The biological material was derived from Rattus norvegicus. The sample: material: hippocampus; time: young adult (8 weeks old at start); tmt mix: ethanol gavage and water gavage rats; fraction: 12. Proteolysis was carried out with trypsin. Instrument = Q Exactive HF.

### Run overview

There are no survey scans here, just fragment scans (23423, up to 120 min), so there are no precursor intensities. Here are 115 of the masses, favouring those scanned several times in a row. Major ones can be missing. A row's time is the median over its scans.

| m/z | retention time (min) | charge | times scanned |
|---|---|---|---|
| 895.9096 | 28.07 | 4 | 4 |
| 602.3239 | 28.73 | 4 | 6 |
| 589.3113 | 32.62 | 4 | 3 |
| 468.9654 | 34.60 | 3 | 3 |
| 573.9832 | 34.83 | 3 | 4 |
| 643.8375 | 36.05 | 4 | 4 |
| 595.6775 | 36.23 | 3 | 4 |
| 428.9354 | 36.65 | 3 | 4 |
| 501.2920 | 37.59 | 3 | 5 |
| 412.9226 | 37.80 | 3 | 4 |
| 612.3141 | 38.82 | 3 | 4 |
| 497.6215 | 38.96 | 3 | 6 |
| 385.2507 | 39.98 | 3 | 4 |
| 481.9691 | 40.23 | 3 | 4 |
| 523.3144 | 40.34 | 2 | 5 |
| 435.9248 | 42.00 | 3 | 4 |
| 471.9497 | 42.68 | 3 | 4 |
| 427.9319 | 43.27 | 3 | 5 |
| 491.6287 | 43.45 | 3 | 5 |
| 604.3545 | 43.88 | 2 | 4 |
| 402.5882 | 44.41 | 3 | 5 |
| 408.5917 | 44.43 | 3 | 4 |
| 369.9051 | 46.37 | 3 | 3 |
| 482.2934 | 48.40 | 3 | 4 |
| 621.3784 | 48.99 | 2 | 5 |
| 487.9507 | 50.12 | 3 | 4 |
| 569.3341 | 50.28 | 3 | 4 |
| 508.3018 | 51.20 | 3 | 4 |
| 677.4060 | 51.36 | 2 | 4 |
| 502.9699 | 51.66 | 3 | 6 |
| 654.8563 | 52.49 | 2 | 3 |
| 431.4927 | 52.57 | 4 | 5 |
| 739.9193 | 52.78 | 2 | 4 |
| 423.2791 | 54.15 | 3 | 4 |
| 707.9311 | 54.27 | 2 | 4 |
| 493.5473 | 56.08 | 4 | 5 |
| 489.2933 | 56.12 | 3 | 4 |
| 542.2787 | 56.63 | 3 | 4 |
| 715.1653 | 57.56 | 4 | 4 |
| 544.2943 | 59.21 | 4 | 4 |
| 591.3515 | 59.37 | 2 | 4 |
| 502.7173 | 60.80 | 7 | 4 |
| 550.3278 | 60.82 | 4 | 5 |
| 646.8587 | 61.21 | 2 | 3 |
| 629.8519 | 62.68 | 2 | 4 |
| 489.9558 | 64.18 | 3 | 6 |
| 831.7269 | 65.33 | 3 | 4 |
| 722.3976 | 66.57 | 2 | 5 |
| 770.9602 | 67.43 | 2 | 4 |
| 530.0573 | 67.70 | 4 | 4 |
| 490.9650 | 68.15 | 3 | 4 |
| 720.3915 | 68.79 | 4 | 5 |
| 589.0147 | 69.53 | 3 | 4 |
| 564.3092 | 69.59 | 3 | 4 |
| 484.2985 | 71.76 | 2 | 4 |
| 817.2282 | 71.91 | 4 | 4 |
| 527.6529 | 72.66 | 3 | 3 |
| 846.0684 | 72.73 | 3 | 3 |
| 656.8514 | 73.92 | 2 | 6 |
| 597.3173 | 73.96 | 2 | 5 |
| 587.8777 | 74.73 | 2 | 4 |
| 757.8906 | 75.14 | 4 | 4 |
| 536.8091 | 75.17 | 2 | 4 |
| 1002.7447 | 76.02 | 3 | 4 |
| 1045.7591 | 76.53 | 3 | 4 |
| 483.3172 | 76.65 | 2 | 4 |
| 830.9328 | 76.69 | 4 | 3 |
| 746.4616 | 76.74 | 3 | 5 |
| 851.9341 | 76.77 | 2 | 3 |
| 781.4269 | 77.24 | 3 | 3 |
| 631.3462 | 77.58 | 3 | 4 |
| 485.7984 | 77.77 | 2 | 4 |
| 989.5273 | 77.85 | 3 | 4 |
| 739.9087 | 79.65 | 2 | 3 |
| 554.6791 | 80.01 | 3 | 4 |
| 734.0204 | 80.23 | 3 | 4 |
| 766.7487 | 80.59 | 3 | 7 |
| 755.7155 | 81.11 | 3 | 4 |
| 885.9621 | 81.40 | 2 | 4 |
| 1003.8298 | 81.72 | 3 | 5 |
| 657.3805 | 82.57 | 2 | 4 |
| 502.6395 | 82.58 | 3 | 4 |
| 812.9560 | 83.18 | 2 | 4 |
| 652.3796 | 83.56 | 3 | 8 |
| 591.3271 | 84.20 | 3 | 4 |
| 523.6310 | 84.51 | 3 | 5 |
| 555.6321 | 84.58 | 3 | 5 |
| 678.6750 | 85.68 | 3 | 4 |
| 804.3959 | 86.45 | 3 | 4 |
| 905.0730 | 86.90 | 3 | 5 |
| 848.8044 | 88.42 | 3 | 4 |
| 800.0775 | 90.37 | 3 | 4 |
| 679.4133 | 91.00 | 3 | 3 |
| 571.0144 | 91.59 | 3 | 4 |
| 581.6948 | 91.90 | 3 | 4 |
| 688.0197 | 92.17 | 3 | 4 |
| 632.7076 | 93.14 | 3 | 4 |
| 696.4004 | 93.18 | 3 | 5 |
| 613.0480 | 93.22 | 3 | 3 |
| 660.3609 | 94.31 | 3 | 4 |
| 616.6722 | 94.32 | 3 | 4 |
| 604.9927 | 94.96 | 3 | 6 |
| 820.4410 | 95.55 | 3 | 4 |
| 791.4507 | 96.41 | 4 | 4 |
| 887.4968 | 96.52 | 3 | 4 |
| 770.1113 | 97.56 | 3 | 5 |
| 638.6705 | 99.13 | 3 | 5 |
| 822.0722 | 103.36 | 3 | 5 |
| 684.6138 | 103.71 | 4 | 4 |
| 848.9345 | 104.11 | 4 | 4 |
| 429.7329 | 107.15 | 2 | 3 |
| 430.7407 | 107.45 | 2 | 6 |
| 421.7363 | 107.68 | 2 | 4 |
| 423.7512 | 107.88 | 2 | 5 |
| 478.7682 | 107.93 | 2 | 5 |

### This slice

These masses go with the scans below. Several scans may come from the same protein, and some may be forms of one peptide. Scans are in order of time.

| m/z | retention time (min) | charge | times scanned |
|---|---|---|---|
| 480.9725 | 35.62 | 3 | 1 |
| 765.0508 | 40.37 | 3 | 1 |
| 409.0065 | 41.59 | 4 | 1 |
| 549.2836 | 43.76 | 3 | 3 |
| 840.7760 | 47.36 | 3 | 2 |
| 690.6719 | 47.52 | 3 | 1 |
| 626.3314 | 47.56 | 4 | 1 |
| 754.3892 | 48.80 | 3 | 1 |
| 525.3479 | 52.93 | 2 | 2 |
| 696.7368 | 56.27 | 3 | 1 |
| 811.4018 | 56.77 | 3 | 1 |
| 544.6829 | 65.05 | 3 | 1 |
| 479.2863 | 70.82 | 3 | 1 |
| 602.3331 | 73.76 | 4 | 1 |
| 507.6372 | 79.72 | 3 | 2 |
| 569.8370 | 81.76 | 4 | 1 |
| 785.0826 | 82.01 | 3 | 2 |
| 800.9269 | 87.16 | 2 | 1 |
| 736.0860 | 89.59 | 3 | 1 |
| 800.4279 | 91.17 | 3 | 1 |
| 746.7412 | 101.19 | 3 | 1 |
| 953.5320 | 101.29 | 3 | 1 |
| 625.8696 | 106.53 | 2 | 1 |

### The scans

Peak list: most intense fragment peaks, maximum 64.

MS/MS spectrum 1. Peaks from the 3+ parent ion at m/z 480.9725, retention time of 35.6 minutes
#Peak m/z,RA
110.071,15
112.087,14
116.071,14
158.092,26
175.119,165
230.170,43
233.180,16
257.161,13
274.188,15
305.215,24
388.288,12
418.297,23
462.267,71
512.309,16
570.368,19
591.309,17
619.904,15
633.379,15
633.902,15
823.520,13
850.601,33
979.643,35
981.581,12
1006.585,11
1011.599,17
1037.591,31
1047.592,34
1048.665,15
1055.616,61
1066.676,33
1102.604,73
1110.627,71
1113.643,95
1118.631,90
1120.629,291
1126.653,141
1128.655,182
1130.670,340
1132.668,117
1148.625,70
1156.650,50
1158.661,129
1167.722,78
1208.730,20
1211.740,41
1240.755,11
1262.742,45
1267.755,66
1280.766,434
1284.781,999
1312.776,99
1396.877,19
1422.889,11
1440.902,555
Leading candidate: (tmtpro)-LK(tmtpro)ESTVR
Estimated probability: 90%
Protein: Sorting nexin-3 (Snx3, Q5U211)
Fragment matches: 112.087 [immonium R-NH3] | 158.092 [y1-NH3] | 175.119 [y1] | 257.161 [y2-NH3] | 274.188 [y2] | 305.215 [whole tag] | 418.297 [b1] | 462.267 [y4] | 512.309 [y6^2] | 591.309 [y5] | 633.902 [b6^2] | 850.601 [b2] | 979.643 [b3] | 1006.585 [y6-NH3] | 1048.665 [b4-H2O] | 1066.676 [b4] | 1167.722 [b5] | 1440.902 [prec]

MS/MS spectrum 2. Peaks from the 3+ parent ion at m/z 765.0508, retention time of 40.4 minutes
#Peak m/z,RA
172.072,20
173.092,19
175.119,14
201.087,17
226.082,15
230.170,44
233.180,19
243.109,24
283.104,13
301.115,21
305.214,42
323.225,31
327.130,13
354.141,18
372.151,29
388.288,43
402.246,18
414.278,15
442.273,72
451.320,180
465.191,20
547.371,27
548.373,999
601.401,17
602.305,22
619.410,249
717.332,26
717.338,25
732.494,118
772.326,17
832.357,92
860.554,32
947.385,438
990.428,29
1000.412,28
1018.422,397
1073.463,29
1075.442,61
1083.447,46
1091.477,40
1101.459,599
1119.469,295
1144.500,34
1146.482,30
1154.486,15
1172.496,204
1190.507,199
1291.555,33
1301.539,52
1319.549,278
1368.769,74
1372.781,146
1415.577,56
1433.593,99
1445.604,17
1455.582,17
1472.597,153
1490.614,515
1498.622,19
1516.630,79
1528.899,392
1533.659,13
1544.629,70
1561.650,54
Leading candidate: (tmtpro)-HC(cam)DDDATAENGALAPK(tmtpro)
Estimated probability: 99%
Protein: Zinc finger protein 24 (Znf24, Q7TNK3)
Fragment matches: 172.072 [int. NG] | 173.092 [int. AT] | 201.087 [int. AE] | 243.109 [int. NGA] | 283.104 [int. ENG-H2O] | 301.115 [int. ENG] | 305.214 [whole tag] | 372.151 [int. AENG] | 414.278 [a1] | 442.273 [b1] | 451.320 [y1] | 465.191 [b5-H2O^2] | 548.373 [y2] | 601.401 [y3-H2O] | 602.305 [b2] | 619.410 [y3] | 717.332 [b3] | 732.494 [y4] | 772.326 [b12-H2O^2] | 832.357 [b4] | 860.554 [y6] | 947.385 [b5] | 990.428 [a6] | 1000.412 [b6-H2O] | 1018.422 [b6] | 1091.477 [a7] | 1101.459 [b7-H2O] | 1119.469 [b7] | 1172.496 [b8-H2O] | 1190.507 [b8] | 1291.555 [a9] | 1301.539 [b9-H2O] | 1319.549 [b9] | 1415.577 [b10-H2O] | 1433.593 [b10] | 1472.597 [b11-H2O] | 1490.614 [b11] | 1533.659 [a12] | 1544.629 [b12-NH3] | 1561.650 [b12]

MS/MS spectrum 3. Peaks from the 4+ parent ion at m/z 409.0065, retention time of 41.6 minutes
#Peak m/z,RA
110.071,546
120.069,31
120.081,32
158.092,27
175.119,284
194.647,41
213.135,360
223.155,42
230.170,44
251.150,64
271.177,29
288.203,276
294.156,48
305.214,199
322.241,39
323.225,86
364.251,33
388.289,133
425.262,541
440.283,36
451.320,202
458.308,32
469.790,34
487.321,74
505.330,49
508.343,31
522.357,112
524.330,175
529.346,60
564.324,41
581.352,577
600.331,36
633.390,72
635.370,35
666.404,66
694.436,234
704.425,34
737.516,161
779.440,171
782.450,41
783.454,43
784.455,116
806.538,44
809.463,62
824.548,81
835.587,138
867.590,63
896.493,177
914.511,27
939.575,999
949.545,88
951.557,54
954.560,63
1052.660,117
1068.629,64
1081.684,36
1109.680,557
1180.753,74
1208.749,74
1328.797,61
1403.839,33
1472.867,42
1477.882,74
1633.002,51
Leading candidate: (tmtpro)-K(tmtpro)SDLGVHLR
Estimated probability: 99%
Protein: Transcriptional repressor CTCF (Ctcf, Q9R1D1)
Fragment matches: 110.071 [immonium H] | 158.092 [y1-NH3] | 175.119 [y1] | 213.135 [y3^2] | 223.155 [int. HL-CO] | 251.150 [int. HL] | 271.177 [y2-NH3] | 288.203 [y2] | 294.156 [int. GVH] | 305.214 [whole tag] | 425.262 [y3] | 524.330 [y4] | 564.324 [y5-NH3] | 581.352 [y5] | 694.436 [y6] | 737.516 [b1] | 806.538 [b2-H2O] | 809.463 [y7] | 824.548 [b2] | 896.493 [y8] | 939.575 [b3] | 1052.660 [b4] | 1081.684 [a5] | 1109.680 [b5] | 1180.753 [a6] | 1208.749 [b6] | 1633.002 [prec]

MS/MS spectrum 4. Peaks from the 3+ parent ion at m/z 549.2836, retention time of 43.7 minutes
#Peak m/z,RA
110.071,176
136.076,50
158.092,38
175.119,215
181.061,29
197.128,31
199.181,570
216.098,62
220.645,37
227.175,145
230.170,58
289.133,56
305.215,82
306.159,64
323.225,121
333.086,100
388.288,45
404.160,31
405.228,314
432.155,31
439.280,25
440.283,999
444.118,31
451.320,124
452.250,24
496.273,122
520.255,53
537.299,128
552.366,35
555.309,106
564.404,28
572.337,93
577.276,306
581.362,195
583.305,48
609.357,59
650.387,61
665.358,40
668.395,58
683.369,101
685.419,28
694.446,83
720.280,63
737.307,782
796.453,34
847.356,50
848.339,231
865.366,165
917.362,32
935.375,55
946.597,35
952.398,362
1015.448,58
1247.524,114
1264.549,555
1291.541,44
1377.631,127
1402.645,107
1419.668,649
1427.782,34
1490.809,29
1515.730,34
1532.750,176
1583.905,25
Leading candidate: (tmtpro)-ILYSQC(cam)GDVMR
Estimated probability: 95%
Close rivals: (tmtpro)-IYLSQC(cam)GDVMR (prob. 5%)
Protein: Myosin light polypeptide 6 (Myl6, Q64119)
Fragment matches (top candidate): 136.076 [immonium Y] | 158.092 [y1-NH3] | 175.119 [y1] | 289.133 [y2-NH3] | 305.215 [whole tag] | 306.159 [y2] | 333.086 [int. C(cam)GD] | 405.228 [y3] | 432.155 [int. C(cam)GDV] | 520.255 [y4] | 577.276 [y5] | 694.446 [b3] | 720.280 [y6-NH3] | 737.307 [y6] | 847.356 [y7-H2O] | 848.339 [y7-NH3] | 865.366 [y7] | 935.375 [y8-NH3] | 952.398 [y8]

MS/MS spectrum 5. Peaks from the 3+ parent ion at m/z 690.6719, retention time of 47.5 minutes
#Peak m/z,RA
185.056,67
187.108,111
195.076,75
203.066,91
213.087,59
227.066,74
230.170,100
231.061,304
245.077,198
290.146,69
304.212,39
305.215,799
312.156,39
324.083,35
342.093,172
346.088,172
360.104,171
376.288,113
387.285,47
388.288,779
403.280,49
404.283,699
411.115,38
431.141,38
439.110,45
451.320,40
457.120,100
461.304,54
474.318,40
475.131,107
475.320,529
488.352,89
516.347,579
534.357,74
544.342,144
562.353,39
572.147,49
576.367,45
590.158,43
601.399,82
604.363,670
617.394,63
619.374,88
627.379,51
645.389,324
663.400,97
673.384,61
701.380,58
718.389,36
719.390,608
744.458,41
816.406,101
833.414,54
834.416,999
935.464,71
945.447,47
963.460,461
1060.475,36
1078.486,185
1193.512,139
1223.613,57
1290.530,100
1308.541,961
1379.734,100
Leading candidate: (tmtpro)-VAEDDEDDDVET(-h2o)K(tmtpro)
Estimated probability: 80%
Close rivals: (tmtpro)-VAEDDEDDDVE(-h2o)TK(tmtpro) (prob. 10%)
Protein: Prothymosin alpha (Ptma, P06302)
Fragment matches (top candidate): 195.076 [int. ET(-h2o)-H2O] | 203.066 [int. DD-CO] | 213.087 [int. ET(-h2o)] | 227.066 [int. ED-H2O] | 231.061 [int. DD] | 245.077 [int. ED] | 305.215 [whole tag] | 312.156 [int. VET(-h2o)] | 342.093 [int. EDD-H2O] | 346.088 [int. DDD] | 360.104 [int. EDD] | 376.288 [a1] | 404.283 [b1] | 431.141 [int. AEDD] | 451.320 [y1] | 475.131 [int. DDED] | 475.320 [b2] | 516.347 [y2-H2O] | 534.357 [y2] | 576.367 [a3] | 604.363 [b3] | 645.389 [y3-H2O] | 663.400 [y3] | 701.380 [b4-H2O] | 719.390 [b4] | 744.458 [y4-H2O] | 816.406 [b5-H2O] | 834.416 [b5] | 935.464 [a6] | 945.447 [b6-H2O] | 963.460 [b6] | 1060.475 [b7-H2O] | 1078.486 [b7] | 1193.512 [b8] | 1290.530 [b9-H2O] | 1308.541 [b9]

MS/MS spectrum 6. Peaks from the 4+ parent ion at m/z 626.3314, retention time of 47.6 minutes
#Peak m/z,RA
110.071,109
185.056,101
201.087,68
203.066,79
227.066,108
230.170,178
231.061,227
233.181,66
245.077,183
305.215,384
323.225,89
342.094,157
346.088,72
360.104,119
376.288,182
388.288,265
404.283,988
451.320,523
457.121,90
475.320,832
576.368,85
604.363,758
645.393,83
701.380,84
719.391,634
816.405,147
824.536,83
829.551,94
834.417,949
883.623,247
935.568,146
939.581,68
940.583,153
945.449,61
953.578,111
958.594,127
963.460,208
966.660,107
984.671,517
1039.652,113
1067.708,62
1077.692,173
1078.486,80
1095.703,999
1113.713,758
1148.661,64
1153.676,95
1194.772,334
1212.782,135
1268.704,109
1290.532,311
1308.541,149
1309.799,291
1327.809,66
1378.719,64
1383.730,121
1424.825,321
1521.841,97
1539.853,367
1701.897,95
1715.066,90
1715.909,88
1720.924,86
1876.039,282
Leading candidate: none found

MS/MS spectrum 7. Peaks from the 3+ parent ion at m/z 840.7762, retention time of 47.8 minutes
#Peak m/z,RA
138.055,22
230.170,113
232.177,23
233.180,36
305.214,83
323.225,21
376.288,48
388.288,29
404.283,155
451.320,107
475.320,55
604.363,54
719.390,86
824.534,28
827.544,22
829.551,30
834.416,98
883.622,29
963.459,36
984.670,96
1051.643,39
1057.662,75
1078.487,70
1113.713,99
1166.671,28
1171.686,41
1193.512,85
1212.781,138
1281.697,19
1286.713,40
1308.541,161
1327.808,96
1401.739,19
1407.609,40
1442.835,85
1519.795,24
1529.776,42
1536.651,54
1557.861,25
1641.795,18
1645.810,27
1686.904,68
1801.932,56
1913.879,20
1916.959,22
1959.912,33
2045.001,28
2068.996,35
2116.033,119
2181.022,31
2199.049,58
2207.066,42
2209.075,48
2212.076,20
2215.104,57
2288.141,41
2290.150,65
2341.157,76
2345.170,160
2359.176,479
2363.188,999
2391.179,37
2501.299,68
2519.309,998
Leading candidate: (tmtpro)-VAEDDEDDDVETK(tmtpro)K(tmtpro)
Estimated probability: 99%
Protein: Prothymosin alpha (Ptma, P06302)
Fragment matches: 305.214 [whole tag] | 376.288 [a1] | 404.283 [b1] | 451.320 [y1] | 475.320 [b2] | 604.363 [b3] | 719.390 [b4] | 834.416 [b5] | 883.622 [y2] | 963.459 [b6] | 984.670 [y3] | 1078.487 [b7] | 1113.713 [y4] | 1193.512 [b8] | 1212.781 [y5] | 1308.541 [b9] | 1327.808 [y6] | 1407.609 [b10] | 1442.835 [y7] | 1536.651 [b11] | 1557.861 [y8] | 1686.904 [y9] | 1801.932 [y10] | 1916.959 [y11]

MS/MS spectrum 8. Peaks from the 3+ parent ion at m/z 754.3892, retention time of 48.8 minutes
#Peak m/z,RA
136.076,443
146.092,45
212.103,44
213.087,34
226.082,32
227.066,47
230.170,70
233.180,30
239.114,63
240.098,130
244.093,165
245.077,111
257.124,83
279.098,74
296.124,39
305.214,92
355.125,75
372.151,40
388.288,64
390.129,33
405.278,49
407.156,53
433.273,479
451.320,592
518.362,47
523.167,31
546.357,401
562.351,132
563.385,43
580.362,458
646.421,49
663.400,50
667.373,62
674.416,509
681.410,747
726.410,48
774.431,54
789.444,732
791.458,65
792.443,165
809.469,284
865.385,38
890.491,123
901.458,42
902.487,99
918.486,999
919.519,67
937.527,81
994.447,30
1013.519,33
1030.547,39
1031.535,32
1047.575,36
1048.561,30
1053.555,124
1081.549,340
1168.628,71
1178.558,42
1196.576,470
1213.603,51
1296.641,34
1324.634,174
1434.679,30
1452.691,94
Leading candidate: (tmtpro)-QLQDEYDQQQTEK(tmtpro)
Estimated probability: 99%
Protein: Rabenosyn, RAB effector (Rbsn, D3ZL11)
Fragment matches: 136.076 [immonium Y] | 227.066 [int. DE-H2O] | 244.093 [int. QD] | 245.077 [int. DE] | 257.124 [int. QQ] | 279.098 [int. YD] | 305.214 [whole tag] | 372.151 [int. DQQ] | 405.278 [a1] | 407.156 [int. YDQ] | 433.273 [b1] | 451.320 [y1] | 518.362 [a2] | 523.167 [int. DEYD] | 546.357 [b2] | 562.351 [y2-H2O] | 580.362 [y2] | 646.421 [a3] | 663.400 [y3-H2O] | 674.416 [b3] | 681.410 [y3] | 789.444 [b4] | 791.458 [y4-H2O] | 792.443 [y4-NH3] | 809.469 [y4] | 890.491 [a5] | 901.458 [b5-NH3] | 918.486 [b5] | 919.519 [y5-H2O] | 937.527 [y5] | 1047.575 [y6-H2O] | 1048.561 [y6-NH3] | 1053.555 [a6] | 1081.549 [b6] | 1178.558 [b7-H2O] | 1196.576 [b7] | 1296.641 [a8] | 1324.634 [b8] | 1434.679 [b9-H2O] | 1452.691 [b9]

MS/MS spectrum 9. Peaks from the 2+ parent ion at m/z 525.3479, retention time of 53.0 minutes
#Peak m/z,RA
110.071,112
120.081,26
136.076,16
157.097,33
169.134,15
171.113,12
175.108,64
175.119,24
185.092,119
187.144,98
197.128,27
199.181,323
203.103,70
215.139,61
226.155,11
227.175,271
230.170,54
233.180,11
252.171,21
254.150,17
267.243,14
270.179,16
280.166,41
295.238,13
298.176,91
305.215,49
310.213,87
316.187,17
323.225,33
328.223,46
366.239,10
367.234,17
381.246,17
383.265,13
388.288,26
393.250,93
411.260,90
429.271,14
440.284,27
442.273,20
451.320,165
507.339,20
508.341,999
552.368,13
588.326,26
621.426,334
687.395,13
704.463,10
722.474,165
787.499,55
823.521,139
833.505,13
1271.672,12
Leading candidate: LLTTIGK(tmtpro)
Estimated probability: 95%
Protein: Eukaryotic translation initiation factor 4 gamma, 3 (Eif4g3, A0A8I6APR0)
Fragment matches: 171.113 [int. IG] | 175.108 [int. TT-CO] | 185.092 [int. TT-H2O] | 187.144 [int. LT-CO] | 197.128 [int. LT-H2O] | 199.181 [a2] | 203.103 [int. TT] | 215.139 [int. LT] | 227.175 [b2] | 298.176 [int. LTT-H2O] | 305.215 [whole tag] | 310.213 [b3-H2O] | 316.187 [int. LTT] | 328.223 [b3] | 411.260 [b4-H2O] | 429.271 [b4] | 451.320 [y1] | 508.341 [y2] | 621.426 [y3] | 704.463 [y4-H2O] | 722.474 [y4] | 823.521 [y5]

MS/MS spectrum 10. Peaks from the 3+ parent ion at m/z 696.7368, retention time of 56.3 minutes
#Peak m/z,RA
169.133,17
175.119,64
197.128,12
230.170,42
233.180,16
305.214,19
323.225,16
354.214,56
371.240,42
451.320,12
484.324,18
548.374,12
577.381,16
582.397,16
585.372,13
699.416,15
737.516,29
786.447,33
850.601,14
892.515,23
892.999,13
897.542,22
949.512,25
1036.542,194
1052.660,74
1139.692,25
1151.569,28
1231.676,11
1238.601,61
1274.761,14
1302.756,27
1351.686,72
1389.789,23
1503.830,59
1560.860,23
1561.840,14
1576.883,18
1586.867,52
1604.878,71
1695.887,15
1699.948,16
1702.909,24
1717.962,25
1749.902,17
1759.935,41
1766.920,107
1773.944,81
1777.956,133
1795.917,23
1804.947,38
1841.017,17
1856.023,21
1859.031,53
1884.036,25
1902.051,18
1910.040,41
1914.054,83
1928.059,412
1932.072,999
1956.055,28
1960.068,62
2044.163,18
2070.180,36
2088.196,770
Leading candidate: (tmtpro)-K(tmtpro)LSDSYSNTLPVR
Estimated probability: 99%
Protein: BAR/IMD domain-containing adapter protein 2 (Baiap2, Q6GMN2)
Fragment matches: 175.119 [y1] | 305.214 [whole tag] | 354.214 [y3-NH3] | 371.240 [y3] | 484.324 [y4] | 585.372 [y5] | 699.416 [y6] | 737.516 [b1] | 786.447 [y7] | 850.601 [b2] | 949.512 [y8] | 1036.542 [y9] | 1052.660 [b4] | 1139.692 [b5] | 1151.569 [y10] | 1238.601 [y11] | 1274.761 [a6] | 1302.756 [b6] | 1351.686 [y12] | 1389.789 [b7] | 1503.830 [b8] | 1576.883 [a9] | 1586.867 [b9-H2O] | 1604.878 [b9] | 1699.948 [b10-H2O] | 1717.962 [b10] | 2088.196 [prec]

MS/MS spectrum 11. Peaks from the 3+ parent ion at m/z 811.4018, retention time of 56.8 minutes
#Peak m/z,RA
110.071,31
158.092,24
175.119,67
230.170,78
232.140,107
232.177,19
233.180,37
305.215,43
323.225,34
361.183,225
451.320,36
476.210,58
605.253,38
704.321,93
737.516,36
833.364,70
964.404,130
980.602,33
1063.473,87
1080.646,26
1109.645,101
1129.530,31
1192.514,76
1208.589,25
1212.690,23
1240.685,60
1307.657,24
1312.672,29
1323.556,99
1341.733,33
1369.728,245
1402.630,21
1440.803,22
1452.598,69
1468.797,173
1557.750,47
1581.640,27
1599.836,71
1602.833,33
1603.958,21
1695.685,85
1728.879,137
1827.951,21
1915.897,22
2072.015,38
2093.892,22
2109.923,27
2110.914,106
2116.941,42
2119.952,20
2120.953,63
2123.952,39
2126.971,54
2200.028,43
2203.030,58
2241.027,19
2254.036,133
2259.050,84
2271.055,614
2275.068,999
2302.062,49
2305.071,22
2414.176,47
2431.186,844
Leading candidate: (tmtpro)-K(tmtpro)NEEMEVMEVEDEGR
Estimated probability: 99%
Protein: Microfibrillar-associated protein 1A (Mfap1a, D4ACM9)
Fragment matches: 158.092 [y1-NH3] | 175.119 [y1] | 232.140 [y2] | 305.215 [whole tag] | 361.183 [y3] | 476.210 [y4] | 605.253 [y5] | 704.321 [y6] | 737.516 [b1] | 833.364 [y7] | 964.404 [y8] | 980.602 [b3] | 1063.473 [y9] | 1109.645 [b4] | 1192.514 [y10] | 1212.690 [a5] | 1240.685 [b5] | 1323.556 [y11] | 1341.733 [a6] | 1369.728 [b6] | 1440.803 [a7] | 1452.598 [y12] | 1468.797 [b7] | 1581.640 [y13] | 1599.836 [b8] | 1695.685 [y14] | 1728.879 [b9] | 1827.951 [b10] | 2072.015 [b12]

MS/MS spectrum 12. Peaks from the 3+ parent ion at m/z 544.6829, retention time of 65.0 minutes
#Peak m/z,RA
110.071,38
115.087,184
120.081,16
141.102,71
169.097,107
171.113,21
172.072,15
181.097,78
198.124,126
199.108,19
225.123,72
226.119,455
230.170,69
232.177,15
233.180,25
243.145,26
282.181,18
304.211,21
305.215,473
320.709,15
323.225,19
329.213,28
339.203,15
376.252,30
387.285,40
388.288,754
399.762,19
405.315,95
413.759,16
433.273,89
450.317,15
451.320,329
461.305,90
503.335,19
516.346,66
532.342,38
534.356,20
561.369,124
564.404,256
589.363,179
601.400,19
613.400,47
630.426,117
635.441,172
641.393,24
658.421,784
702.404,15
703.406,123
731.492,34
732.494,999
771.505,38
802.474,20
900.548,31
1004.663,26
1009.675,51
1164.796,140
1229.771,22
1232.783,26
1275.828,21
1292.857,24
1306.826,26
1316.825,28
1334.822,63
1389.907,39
Leading candidate: (ac)-SLPQK(tmtpro)PALK(tmtpro)
Estimated probability: 99%
Protein: Eukaryotic translation initiation factor 4 gamma, 3 (Eif4g3, A0A8I6APR0)
Fragment matches: 225.123 [b2-H2O] | 282.181 [int. PAL] | 305.215 [whole tag] | 339.203 [int. LPQ] | 451.320 [y1] | 564.404 [y2] | 601.400 [int. K(tmtpro)PA] | 635.441 [y3] | 658.421 [int. PQK(tmtpro)] | 732.494 [y4] | 771.505 [int. LPQK(tmtpro)] | 900.548 [b5] | 1164.796 [y5] | 1275.828 [y6-NH3] | 1292.857 [y6] | 1389.907 [y7]

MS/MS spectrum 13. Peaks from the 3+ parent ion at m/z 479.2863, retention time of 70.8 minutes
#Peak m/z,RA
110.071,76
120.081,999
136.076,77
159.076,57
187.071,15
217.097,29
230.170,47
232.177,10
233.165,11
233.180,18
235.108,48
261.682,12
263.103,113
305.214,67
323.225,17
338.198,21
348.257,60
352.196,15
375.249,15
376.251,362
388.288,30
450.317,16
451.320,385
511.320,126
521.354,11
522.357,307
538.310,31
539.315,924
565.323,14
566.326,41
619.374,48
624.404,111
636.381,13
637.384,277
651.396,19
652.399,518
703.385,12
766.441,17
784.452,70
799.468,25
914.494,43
Leading candidate: (tmtpro)-AYIFDAK(tmtpro)
Estimated probability: 99%
Protein: Rabenosyn, RAB effector (Rbsn, D3ZL11)
Fragment matches: 120.081 [immonium F] | 136.076 [immonium Y] | 159.076 [int. DA-CO] | 187.071 [int. DA] | 235.108 [int. FD-CO] | 261.682 [y2^2] | 263.103 [int. FD] | 305.214 [whole tag] | 348.257 [a1] | 376.251 [b1] | 451.320 [y1] | 511.320 [a2] | 522.357 [y2] | 539.315 [b2] | 619.374 [y3-H2O] | 624.404 [a3] | 637.384 [y3] | 652.399 [b3] | 766.441 [y4-H2O] | 784.452 [y4] | 799.468 [b4] | 914.494 [b5]

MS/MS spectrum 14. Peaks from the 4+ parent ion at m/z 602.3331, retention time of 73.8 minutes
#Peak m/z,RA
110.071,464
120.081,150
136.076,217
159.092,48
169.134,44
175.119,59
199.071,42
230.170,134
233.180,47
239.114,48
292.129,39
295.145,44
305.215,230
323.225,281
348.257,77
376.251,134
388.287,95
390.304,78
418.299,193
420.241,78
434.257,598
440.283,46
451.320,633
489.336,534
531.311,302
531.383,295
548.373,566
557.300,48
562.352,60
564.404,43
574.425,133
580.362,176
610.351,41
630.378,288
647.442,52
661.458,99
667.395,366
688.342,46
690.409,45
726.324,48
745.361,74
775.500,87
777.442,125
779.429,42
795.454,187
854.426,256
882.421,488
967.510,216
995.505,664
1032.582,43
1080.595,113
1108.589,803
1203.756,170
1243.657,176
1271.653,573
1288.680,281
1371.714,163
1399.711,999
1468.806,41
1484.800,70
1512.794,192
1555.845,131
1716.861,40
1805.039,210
Leading candidate: (tmtpro)-DHMGHLLYQLVQSEK(tmtpro)
Estimated probability: 99%
Protein: Eukaryotic translation initiation factor 4 gamma, 3 (Eif4g3, A0A8I6APR0)
Fragment matches: 110.071 [immonium H] | 136.076 [immonium Y] | 292.129 [int. YQ] | 305.215 [whole tag] | 420.241 [b1] | 451.320 [y1] | 557.300 [b2] | 562.352 [y2-H2O] | 580.362 [y2] | 667.395 [y3] | 688.342 [b3] | 745.361 [b4] | 777.442 [y4-H2O] | 795.454 [y4] | 854.426 [a5] | 882.421 [b5] | 967.510 [a6] | 995.505 [b6] | 1080.595 [a7] | 1108.589 [b7] | 1243.657 [a8] | 1271.653 [b8] | 1371.714 [a9] | 1399.711 [b9] | 1484.800 [a10] | 1512.794 [b10]

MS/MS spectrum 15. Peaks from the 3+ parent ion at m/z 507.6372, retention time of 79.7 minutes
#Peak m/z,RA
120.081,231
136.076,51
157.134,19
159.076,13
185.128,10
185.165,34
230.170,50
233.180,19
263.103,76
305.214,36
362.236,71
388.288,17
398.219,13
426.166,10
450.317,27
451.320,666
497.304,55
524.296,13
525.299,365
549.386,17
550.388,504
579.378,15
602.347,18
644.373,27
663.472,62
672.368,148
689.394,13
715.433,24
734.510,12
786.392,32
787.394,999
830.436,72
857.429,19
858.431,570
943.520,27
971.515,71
Leading candidate: (tmtpro)-GYFDALVK(tmtpro)
Estimated probability: 99%
Protein: BAR/IMD domain-containing adapter protein 2 (Baiap2, Q6GMN2)
Fragment matches: 120.081 [immonium F] | 136.076 [immonium Y] | 157.134 [int. AL-CO] | 185.128 [int. AL] | 263.103 [int. FD] | 305.214 [whole tag] | 362.236 [b1] | 426.166 [int. YFD] | 451.320 [y1] | 497.304 [a2] | 525.299 [b2] | 550.388 [y2] | 644.373 [a3] | 663.472 [y3] | 672.368 [b3] | 734.510 [y4] | 787.394 [b4] | 830.436 [a5] | 858.431 [b5] | 943.520 [a6] | 971.515 [b6]

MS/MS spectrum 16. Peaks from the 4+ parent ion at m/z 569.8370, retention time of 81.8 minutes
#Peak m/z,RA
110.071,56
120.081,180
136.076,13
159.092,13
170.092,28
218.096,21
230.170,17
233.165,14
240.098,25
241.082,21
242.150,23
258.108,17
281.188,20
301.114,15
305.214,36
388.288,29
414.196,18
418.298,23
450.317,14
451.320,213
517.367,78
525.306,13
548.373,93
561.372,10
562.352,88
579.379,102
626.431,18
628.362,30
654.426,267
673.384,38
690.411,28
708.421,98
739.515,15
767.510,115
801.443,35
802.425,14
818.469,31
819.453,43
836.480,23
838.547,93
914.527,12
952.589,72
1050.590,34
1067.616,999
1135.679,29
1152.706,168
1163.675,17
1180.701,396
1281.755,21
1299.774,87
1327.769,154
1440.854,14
Leading candidate: (tmtpro)-IVHIANDLFLQEQK(tmtpro)
Estimated probability: 99%
Protein: Phosphorylase b kinase regulatory subunit (Phka1, A0A096MJF7)
Fragment matches: 110.071 [immonium H] | 120.081 [immonium F] | 240.098 [int. QE-H2O] | 242.150 [int. LQ] | 258.108 [int. QE] | 301.114 [int. AND] | 305.214 [whole tag] | 414.196 [int. IAND] | 418.298 [b1] | 451.320 [y1] | 517.367 [b2] | 525.306 [b7-H2O^2] | 561.372 [y2-H2O] | 562.352 [y2-NH3] | 579.379 [y2] | 626.431 [a3] | 654.426 [b3] | 690.411 [y3-H2O] | 708.421 [y3] | 739.515 [a4] | 767.510 [b4] | 818.469 [y4-H2O] | 819.453 [y4-NH3] | 836.480 [y4] | 838.547 [b5] | 952.589 [b6] | 1050.590 [b7-NH3] | 1067.616 [b7] | 1152.706 [a8] | 1163.675 [b8-NH3] | 1180.701 [b8] | 1299.774 [a9] | 1327.769 [b9] | 1440.854 [b10]

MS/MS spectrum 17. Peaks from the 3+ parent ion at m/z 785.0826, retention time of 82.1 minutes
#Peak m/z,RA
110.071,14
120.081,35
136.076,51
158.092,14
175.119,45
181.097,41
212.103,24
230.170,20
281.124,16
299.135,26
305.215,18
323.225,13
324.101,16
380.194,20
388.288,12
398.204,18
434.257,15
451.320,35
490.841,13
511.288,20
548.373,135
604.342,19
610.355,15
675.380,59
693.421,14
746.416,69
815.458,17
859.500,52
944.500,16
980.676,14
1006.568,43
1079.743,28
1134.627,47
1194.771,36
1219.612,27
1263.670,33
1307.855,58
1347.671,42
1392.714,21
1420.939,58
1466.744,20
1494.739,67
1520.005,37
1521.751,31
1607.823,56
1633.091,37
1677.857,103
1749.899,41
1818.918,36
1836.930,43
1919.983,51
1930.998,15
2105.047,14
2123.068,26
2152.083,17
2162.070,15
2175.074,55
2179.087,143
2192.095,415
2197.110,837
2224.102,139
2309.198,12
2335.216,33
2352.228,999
Leading candidate: (tmtpro)-ELEREEEQFLAASLQTR
Estimated probability: 99%
Protein: Rabenosyn, RAB effector (Rbsn, D3ZL11)
Fragment matches: 120.081 [immonium F] | 158.092 [y1-NH3] | 175.119 [y1] | 305.215 [whole tag] | 434.257 [b1] | 604.342 [y5] | 675.380 [y6] | 746.416 [y7] | 815.458 [b4-NH3] | 859.500 [y8] | 944.500 [b5-NH3] | 1006.568 [y9] | 1134.627 [y10] | 1219.612 [b7] | 1263.670 [y11] | 1347.671 [b8] | 1392.714 [y12] | 1466.744 [a9] | 1494.739 [b9] | 1521.751 [y13] | 1607.823 [b10] | 1677.857 [y14] | 1749.899 [b12] | 1818.918 [b13-H2O] | 1836.930 [b13] | 1919.983 [y16]

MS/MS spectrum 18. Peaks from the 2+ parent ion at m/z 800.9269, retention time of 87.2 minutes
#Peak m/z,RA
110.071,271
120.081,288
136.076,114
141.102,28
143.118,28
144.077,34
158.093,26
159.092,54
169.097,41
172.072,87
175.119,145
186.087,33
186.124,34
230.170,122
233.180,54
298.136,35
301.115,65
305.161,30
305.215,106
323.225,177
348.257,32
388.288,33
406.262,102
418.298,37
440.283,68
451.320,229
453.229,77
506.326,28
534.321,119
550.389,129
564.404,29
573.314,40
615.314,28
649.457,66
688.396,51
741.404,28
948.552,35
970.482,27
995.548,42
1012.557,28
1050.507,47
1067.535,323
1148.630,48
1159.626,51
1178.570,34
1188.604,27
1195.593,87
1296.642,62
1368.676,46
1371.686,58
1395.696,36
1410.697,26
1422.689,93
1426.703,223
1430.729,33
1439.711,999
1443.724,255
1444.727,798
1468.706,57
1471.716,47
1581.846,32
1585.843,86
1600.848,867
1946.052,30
Leading candidate: (tmtpro)-TQPGLFAEMFR
Estimated probability: 99%
Protein: Phosphorylase b kinase regulatory subunit (Phka1, A0A096MJF7)
Fragment matches: 120.081 [immonium F] | 158.093 [y1-NH3] | 175.119 [y1] | 305.161 [y2-NH3] | 305.215 [whole tag] | 406.262 [b1] | 453.229 [y3] | 506.326 [a2] | 534.321 [b2] | 688.396 [b4] | 948.552 [b6] | 970.482 [y8] | 1050.507 [y9-NH3] | 1067.535 [y9] | 1148.630 [b8] | 1178.570 [y10-NH3] | 1195.593 [y10] | 1600.848 [prec]

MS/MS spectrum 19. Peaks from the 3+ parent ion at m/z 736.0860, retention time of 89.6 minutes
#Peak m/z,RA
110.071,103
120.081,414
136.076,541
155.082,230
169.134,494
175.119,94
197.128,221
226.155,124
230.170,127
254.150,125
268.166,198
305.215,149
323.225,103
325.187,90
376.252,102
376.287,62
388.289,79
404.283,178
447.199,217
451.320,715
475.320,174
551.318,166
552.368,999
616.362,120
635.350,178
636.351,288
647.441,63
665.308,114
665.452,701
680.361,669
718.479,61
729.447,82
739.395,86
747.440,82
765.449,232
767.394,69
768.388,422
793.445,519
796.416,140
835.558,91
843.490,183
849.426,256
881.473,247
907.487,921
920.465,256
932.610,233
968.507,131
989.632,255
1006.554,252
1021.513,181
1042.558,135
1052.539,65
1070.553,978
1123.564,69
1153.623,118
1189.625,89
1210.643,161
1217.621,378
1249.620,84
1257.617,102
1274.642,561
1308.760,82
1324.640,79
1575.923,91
Leading candidate: (tmtpro)-VM(ox)EINYFGPVALTK(tmtpro)
Estimated probability: 99%
Protein: Dehydrogenase/reductase SDR family member 7B (Dhrs7b, Q5RJY4)
Fragment matches: 120.081 [immonium F] | 136.076 [immonium Y] | 155.082 [int. GP] | 169.134 [int. PV-CO] | 197.128 [int. PV] | 254.150 [int. GPV] | 268.166 [int. PVA] | 305.215 [whole tag] | 325.187 [int. GPVA] | 376.287 [a1] | 404.283 [b1] | 451.320 [y1] | 551.318 [b2] | 552.368 [y2] | 616.362 [b3-CH4SO] | 647.441 [y3-H2O] | 665.452 [y3] | 680.361 [b3] | 718.479 [y4-H2O] | 729.447 [b4-CH4SO] | 765.449 [a4] | 793.445 [b4] | 835.558 [y5] | 843.490 [b5-CH4SO] | 907.487 [b5] | 932.610 [y6] | 989.632 [y7] | 1006.554 [b6-CH4SO] | 1042.558 [a6] | 1052.539 [b6-H2O] | 1070.553 [b6] | 1153.623 [b7-CH4SO] | 1189.625 [a7] | 1210.643 [b8-CH4SO] | 1217.621 [b7] | 1257.617 [b8-NH3] | 1274.642 [b8]

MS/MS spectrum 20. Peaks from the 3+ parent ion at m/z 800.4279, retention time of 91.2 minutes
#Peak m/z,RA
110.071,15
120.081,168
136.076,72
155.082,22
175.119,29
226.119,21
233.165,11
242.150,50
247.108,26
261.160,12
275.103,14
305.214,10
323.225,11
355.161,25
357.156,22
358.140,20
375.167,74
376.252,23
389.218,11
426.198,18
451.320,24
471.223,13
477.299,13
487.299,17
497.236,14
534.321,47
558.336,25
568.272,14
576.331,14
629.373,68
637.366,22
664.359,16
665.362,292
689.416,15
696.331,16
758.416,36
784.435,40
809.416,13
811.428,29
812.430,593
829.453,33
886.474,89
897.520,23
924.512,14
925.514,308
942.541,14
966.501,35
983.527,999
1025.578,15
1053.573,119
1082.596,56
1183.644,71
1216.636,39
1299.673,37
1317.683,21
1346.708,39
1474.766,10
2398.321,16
Leading candidate: (tmtpro)-ATGMFLQYTVPGAEAAAQLR
Estimated probability: 99%
Protein: Zinc finger FYVE domain-containing protein 21 (Zfyve21, D3ZVP7)
Fragment matches: 120.081 [immonium F] | 136.076 [immonium Y] | 155.082 [int. PG] | 175.119 [y1] | 226.119 [int. PGA] | 233.165 [int. FL-CO] | 242.150 [int. LQ] | 261.160 [int. FL] | 305.214 [whole tag] | 355.161 [int. PGAE] | 376.252 [b1] | 389.218 [int. FLQ] | 426.198 [int. PGAEA] | 477.299 [b2] | 487.299 [y4] | 497.236 [int. PGAEAA] | 534.321 [b3] | 558.336 [y5] | 629.373 [y6] | 637.366 [a4] | 665.362 [b4] | 758.416 [y7] | 784.435 [a5] | 812.430 [b5] | 829.453 [y8] | 886.474 [y9] | 897.520 [a6] | 925.514 [b6] | 966.501 [y10-NH3] | 983.527 [y10] | 1025.578 [a7] | 1053.573 [b7] | 1082.596 [y11] | 1183.644 [y12] | 1216.636 [b8] | 1299.673 [b9-H2O] | 1317.683 [b9] | 1346.708 [y13] | 1474.766 [y14]

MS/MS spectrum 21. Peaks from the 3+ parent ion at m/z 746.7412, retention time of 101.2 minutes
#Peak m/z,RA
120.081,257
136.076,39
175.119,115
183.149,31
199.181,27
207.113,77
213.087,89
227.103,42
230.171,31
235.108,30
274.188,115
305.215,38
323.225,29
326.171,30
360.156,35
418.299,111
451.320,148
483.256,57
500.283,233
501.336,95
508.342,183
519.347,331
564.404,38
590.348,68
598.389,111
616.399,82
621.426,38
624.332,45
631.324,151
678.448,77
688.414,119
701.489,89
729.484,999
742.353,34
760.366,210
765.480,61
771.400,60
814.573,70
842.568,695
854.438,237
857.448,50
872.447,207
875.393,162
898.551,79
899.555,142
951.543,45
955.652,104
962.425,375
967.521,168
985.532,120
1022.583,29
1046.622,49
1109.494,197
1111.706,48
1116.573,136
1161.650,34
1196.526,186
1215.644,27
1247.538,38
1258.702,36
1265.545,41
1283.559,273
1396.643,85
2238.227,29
Leading candidate: (tmtpro)-LTPLLLSSFSDEMPEVR
Estimated probability: 99%
Protein: Dynein, axonemal, assembly factor 5 (Dnaaf5, A0ABK0LDA6)
Fragment matches: 120.081 [immonium F] | 175.119 [y1] | 207.113 [int. SF-CO] | 227.103 [int. PE] | 235.108 [int. SF] | 274.188 [y2] | 305.215 [whole tag] | 326.171 [int. PEV] | 418.299 [b1] | 483.256 [y4-NH3] | 500.283 [y4] | 501.336 [b2-H2O] | 519.347 [b2] | 598.389 [b3-H2O] | 616.399 [b3] | 631.324 [y5] | 701.489 [a4] | 729.484 [b4] | 742.353 [y6-H2O] | 760.366 [y6] | 814.573 [a5] | 842.568 [b5] | 875.393 [y7] | 955.652 [b6] | 962.425 [y8] | 1109.494 [y9] | 1111.706 [b8-H2O] | 1196.526 [y10] | 1265.545 [y11-H2O] | 1283.559 [y11] | 1396.643 [y12]

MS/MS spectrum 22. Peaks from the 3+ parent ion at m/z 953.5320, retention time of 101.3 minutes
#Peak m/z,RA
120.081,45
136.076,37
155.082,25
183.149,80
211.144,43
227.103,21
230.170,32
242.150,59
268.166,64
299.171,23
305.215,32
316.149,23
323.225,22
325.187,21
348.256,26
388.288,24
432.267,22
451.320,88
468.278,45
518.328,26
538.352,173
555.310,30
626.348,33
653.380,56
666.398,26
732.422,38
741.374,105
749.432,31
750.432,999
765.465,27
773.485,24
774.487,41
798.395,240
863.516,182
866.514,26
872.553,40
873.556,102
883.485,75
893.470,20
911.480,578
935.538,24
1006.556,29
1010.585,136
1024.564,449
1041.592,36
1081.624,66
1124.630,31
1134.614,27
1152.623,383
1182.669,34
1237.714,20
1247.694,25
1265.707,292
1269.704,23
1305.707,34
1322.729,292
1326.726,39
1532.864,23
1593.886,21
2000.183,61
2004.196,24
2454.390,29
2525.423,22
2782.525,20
Leading candidate: (tmtpro)-YSADGLLQLGPLGSTAFLPDSK(tmtpro)
Estimated probability: 99%
Protein: Polypeptide N-acetylgalactosaminyltransferase (Galnt9, D3ZQA1)
Fragment matches: 120.081 [immonium F] | 136.076 [immonium Y] | 155.082 [int. GP] | 183.149 [int. PL-CO] | 211.144 [int. PL] | 242.150 [int. LQ] | 268.166 [int. LGP] | 299.171 [int. QLG] | 305.215 [whole tag] | 325.187 [int. GPLG] | 451.320 [y1] | 468.278 [b1] | 538.352 [y2] | 555.310 [b2] | 626.348 [b3] | 653.380 [y3] | 732.422 [y4-H2O] | 741.374 [b4] | 750.432 [y4] | 798.395 [b5] | 863.516 [y5] | 883.485 [a6] | 893.470 [b6-H2O] | 911.480 [b6] | 1006.556 [b7-H2O] | 1010.585 [y6] | 1024.564 [b7] | 1081.624 [y7] | 1124.630 [a8] | 1134.614 [b8-H2O] | 1152.623 [b8] | 1182.669 [y8] | 1237.714 [a9] | 1247.694 [b9-H2O] | 1265.707 [b9] | 1269.704 [y9] | 1305.707 [b10-NH3] | 1322.729 [b10] | 1326.726 [y10] | 1532.864 [b12] | 1593.886 [y13]

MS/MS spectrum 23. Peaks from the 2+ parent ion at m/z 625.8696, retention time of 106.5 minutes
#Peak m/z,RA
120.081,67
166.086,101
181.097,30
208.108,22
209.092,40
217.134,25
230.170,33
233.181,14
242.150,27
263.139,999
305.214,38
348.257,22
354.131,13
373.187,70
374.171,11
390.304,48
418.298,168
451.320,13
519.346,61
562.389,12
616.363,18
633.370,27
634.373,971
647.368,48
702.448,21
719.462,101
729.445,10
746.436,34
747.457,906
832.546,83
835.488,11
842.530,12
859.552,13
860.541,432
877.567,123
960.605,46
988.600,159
Leading candidate: (tmtpro)-LTDLLQPF
Estimated probability: 99%
Protein: Lipid droplet-associated hydrolase (Ldah, Q5HZX7)
Fragment matches: 120.081 [immonium F] | 166.086 [y1] | 242.150 [int. LQ] | 263.139 [y2] | 305.214 [whole tag] | 373.187 [y3-H2O] | 374.171 [y3-NH3] | 390.304 [a1] | 418.298 [b1] | 519.346 [b2] | 616.363 [b3-H2O] | 634.373 [b3] | 719.462 [a4] | 729.445 [b4-H2O] | 747.457 [b4] | 832.546 [a5] | 842.530 [b5-H2O] | 860.541 [b5] | 960.605 [a6] | 988.600 [b6]

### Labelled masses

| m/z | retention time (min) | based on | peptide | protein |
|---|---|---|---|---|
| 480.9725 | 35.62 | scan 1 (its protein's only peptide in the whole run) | (tmtpro)-LK(tmtpro)ESTVR | Snx3 (rests on one peptide) |
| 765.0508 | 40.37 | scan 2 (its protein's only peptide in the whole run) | (tmtpro)-HC(cam)DDDATAENGALAPK(tmtpro) | Znf24 (rests on one peptide) |
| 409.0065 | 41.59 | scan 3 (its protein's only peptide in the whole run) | (tmtpro)-K(tmtpro)SDLGVHLR | Ctcf (rests on one peptide) |
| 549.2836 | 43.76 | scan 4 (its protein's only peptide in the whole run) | (tmtpro)-ILYSQC(cam)GDVMR | Myl6 (rests on one peptide) |
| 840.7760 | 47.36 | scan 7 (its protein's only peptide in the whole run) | (tmtpro)-VAEDDEDDDVETK(tmtpro)K(tmtpro) | Ptma (rests on one peptide) |
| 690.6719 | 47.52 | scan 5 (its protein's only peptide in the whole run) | (tmtpro)-VAEDDEDDDVET(-h2o)K(tmtpro) (site uncertain) | Ptma (rests on one peptide) |
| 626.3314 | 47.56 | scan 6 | not assigned | - |
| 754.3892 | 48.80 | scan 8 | (tmtpro)-QLQDEYDQQQTEK(tmtpro) | Rbsn |
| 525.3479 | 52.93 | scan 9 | LLTTIGK(tmtpro) | Eif4g3 |
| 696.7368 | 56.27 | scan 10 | (tmtpro)-K(tmtpro)LSDSYSNTLPVR | Baiap2 |
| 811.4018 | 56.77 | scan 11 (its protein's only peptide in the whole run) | (tmtpro)-K(tmtpro)NEEMEVMEVEDEGR | Mfap1a (rests on one peptide) |
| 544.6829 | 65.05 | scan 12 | (ac)-SLPQK(tmtpro)PALK(tmtpro) | Eif4g3 |
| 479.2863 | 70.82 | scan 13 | (tmtpro)-AYIFDAK(tmtpro) | Rbsn |
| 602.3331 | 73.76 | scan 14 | (tmtpro)-DHMGHLLYQLVQSEK(tmtpro) | Eif4g3 |
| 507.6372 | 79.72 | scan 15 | (tmtpro)-GYFDALVK(tmtpro) | Baiap2 |
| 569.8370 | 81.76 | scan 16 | (tmtpro)-IVHIANDLFLQEQK(tmtpro) | Phka1 |
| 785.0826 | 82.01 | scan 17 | (tmtpro)-ELEREEEQFLAASLQTR | Rbsn |
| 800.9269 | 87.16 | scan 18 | (tmtpro)-TQPGLFAEMFR | Phka1 |
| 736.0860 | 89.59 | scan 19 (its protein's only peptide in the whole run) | (tmtpro)-VM(ox)EINYFGPVALTK(tmtpro) | Dhrs7b (rests on one peptide) |
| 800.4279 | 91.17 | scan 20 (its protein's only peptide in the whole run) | (tmtpro)-ATGMFLQYTVPGAEAAAQLR | Zfyve21 (rests on one peptide) |
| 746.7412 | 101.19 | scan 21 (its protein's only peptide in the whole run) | (tmtpro)-LTPLLLSSFSDEMPEVR | Dnaaf5 (rests on one peptide) |
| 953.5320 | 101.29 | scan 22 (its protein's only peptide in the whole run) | (tmtpro)-YSADGLLQLGPLGSTAFLPDSK(tmtpro) | Galnt9 (rests on one peptide) |
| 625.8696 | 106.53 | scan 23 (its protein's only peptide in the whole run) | (tmtpro)-LTDLLQPF | Ldah (rests on one peptide) |

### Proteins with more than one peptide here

- Scans 5 and 7: 2 peptides of Prothymosin alpha (Ptma, P06302). These scans cover residues 91-104 of its 112 residues.
- Scans 8, 13 and 17: 3 peptides of Rabenosyn, RAB effector (Rbsn, D3ZL11). These scans cover residues 490-502, 528-544 and 747-753 of its 783 residues.
- Scans 9, 12 and 14: 3 peptides of Eukaryotic translation initiation factor 4 gamma, 3 (Eif4g3, A0A8I6APR0). These scans cover residues 2-10, 1101-1107 and 1424-1438 of its 1734 residues.
- Scans 10 and 15: 2 peptides of BAR/IMD domain-containing adapter protein 2 (Baiap2, Q6GMN2). These scans cover residues 51-58 and 333-345 of its 535 residues.
- Scans 16 and 18: 2 peptides of Phosphorylase b kinase regulatory subunit (Phka1, A0A096MJF7). These scans cover residues 908-918 and 1172-1185 of its 1241 residues.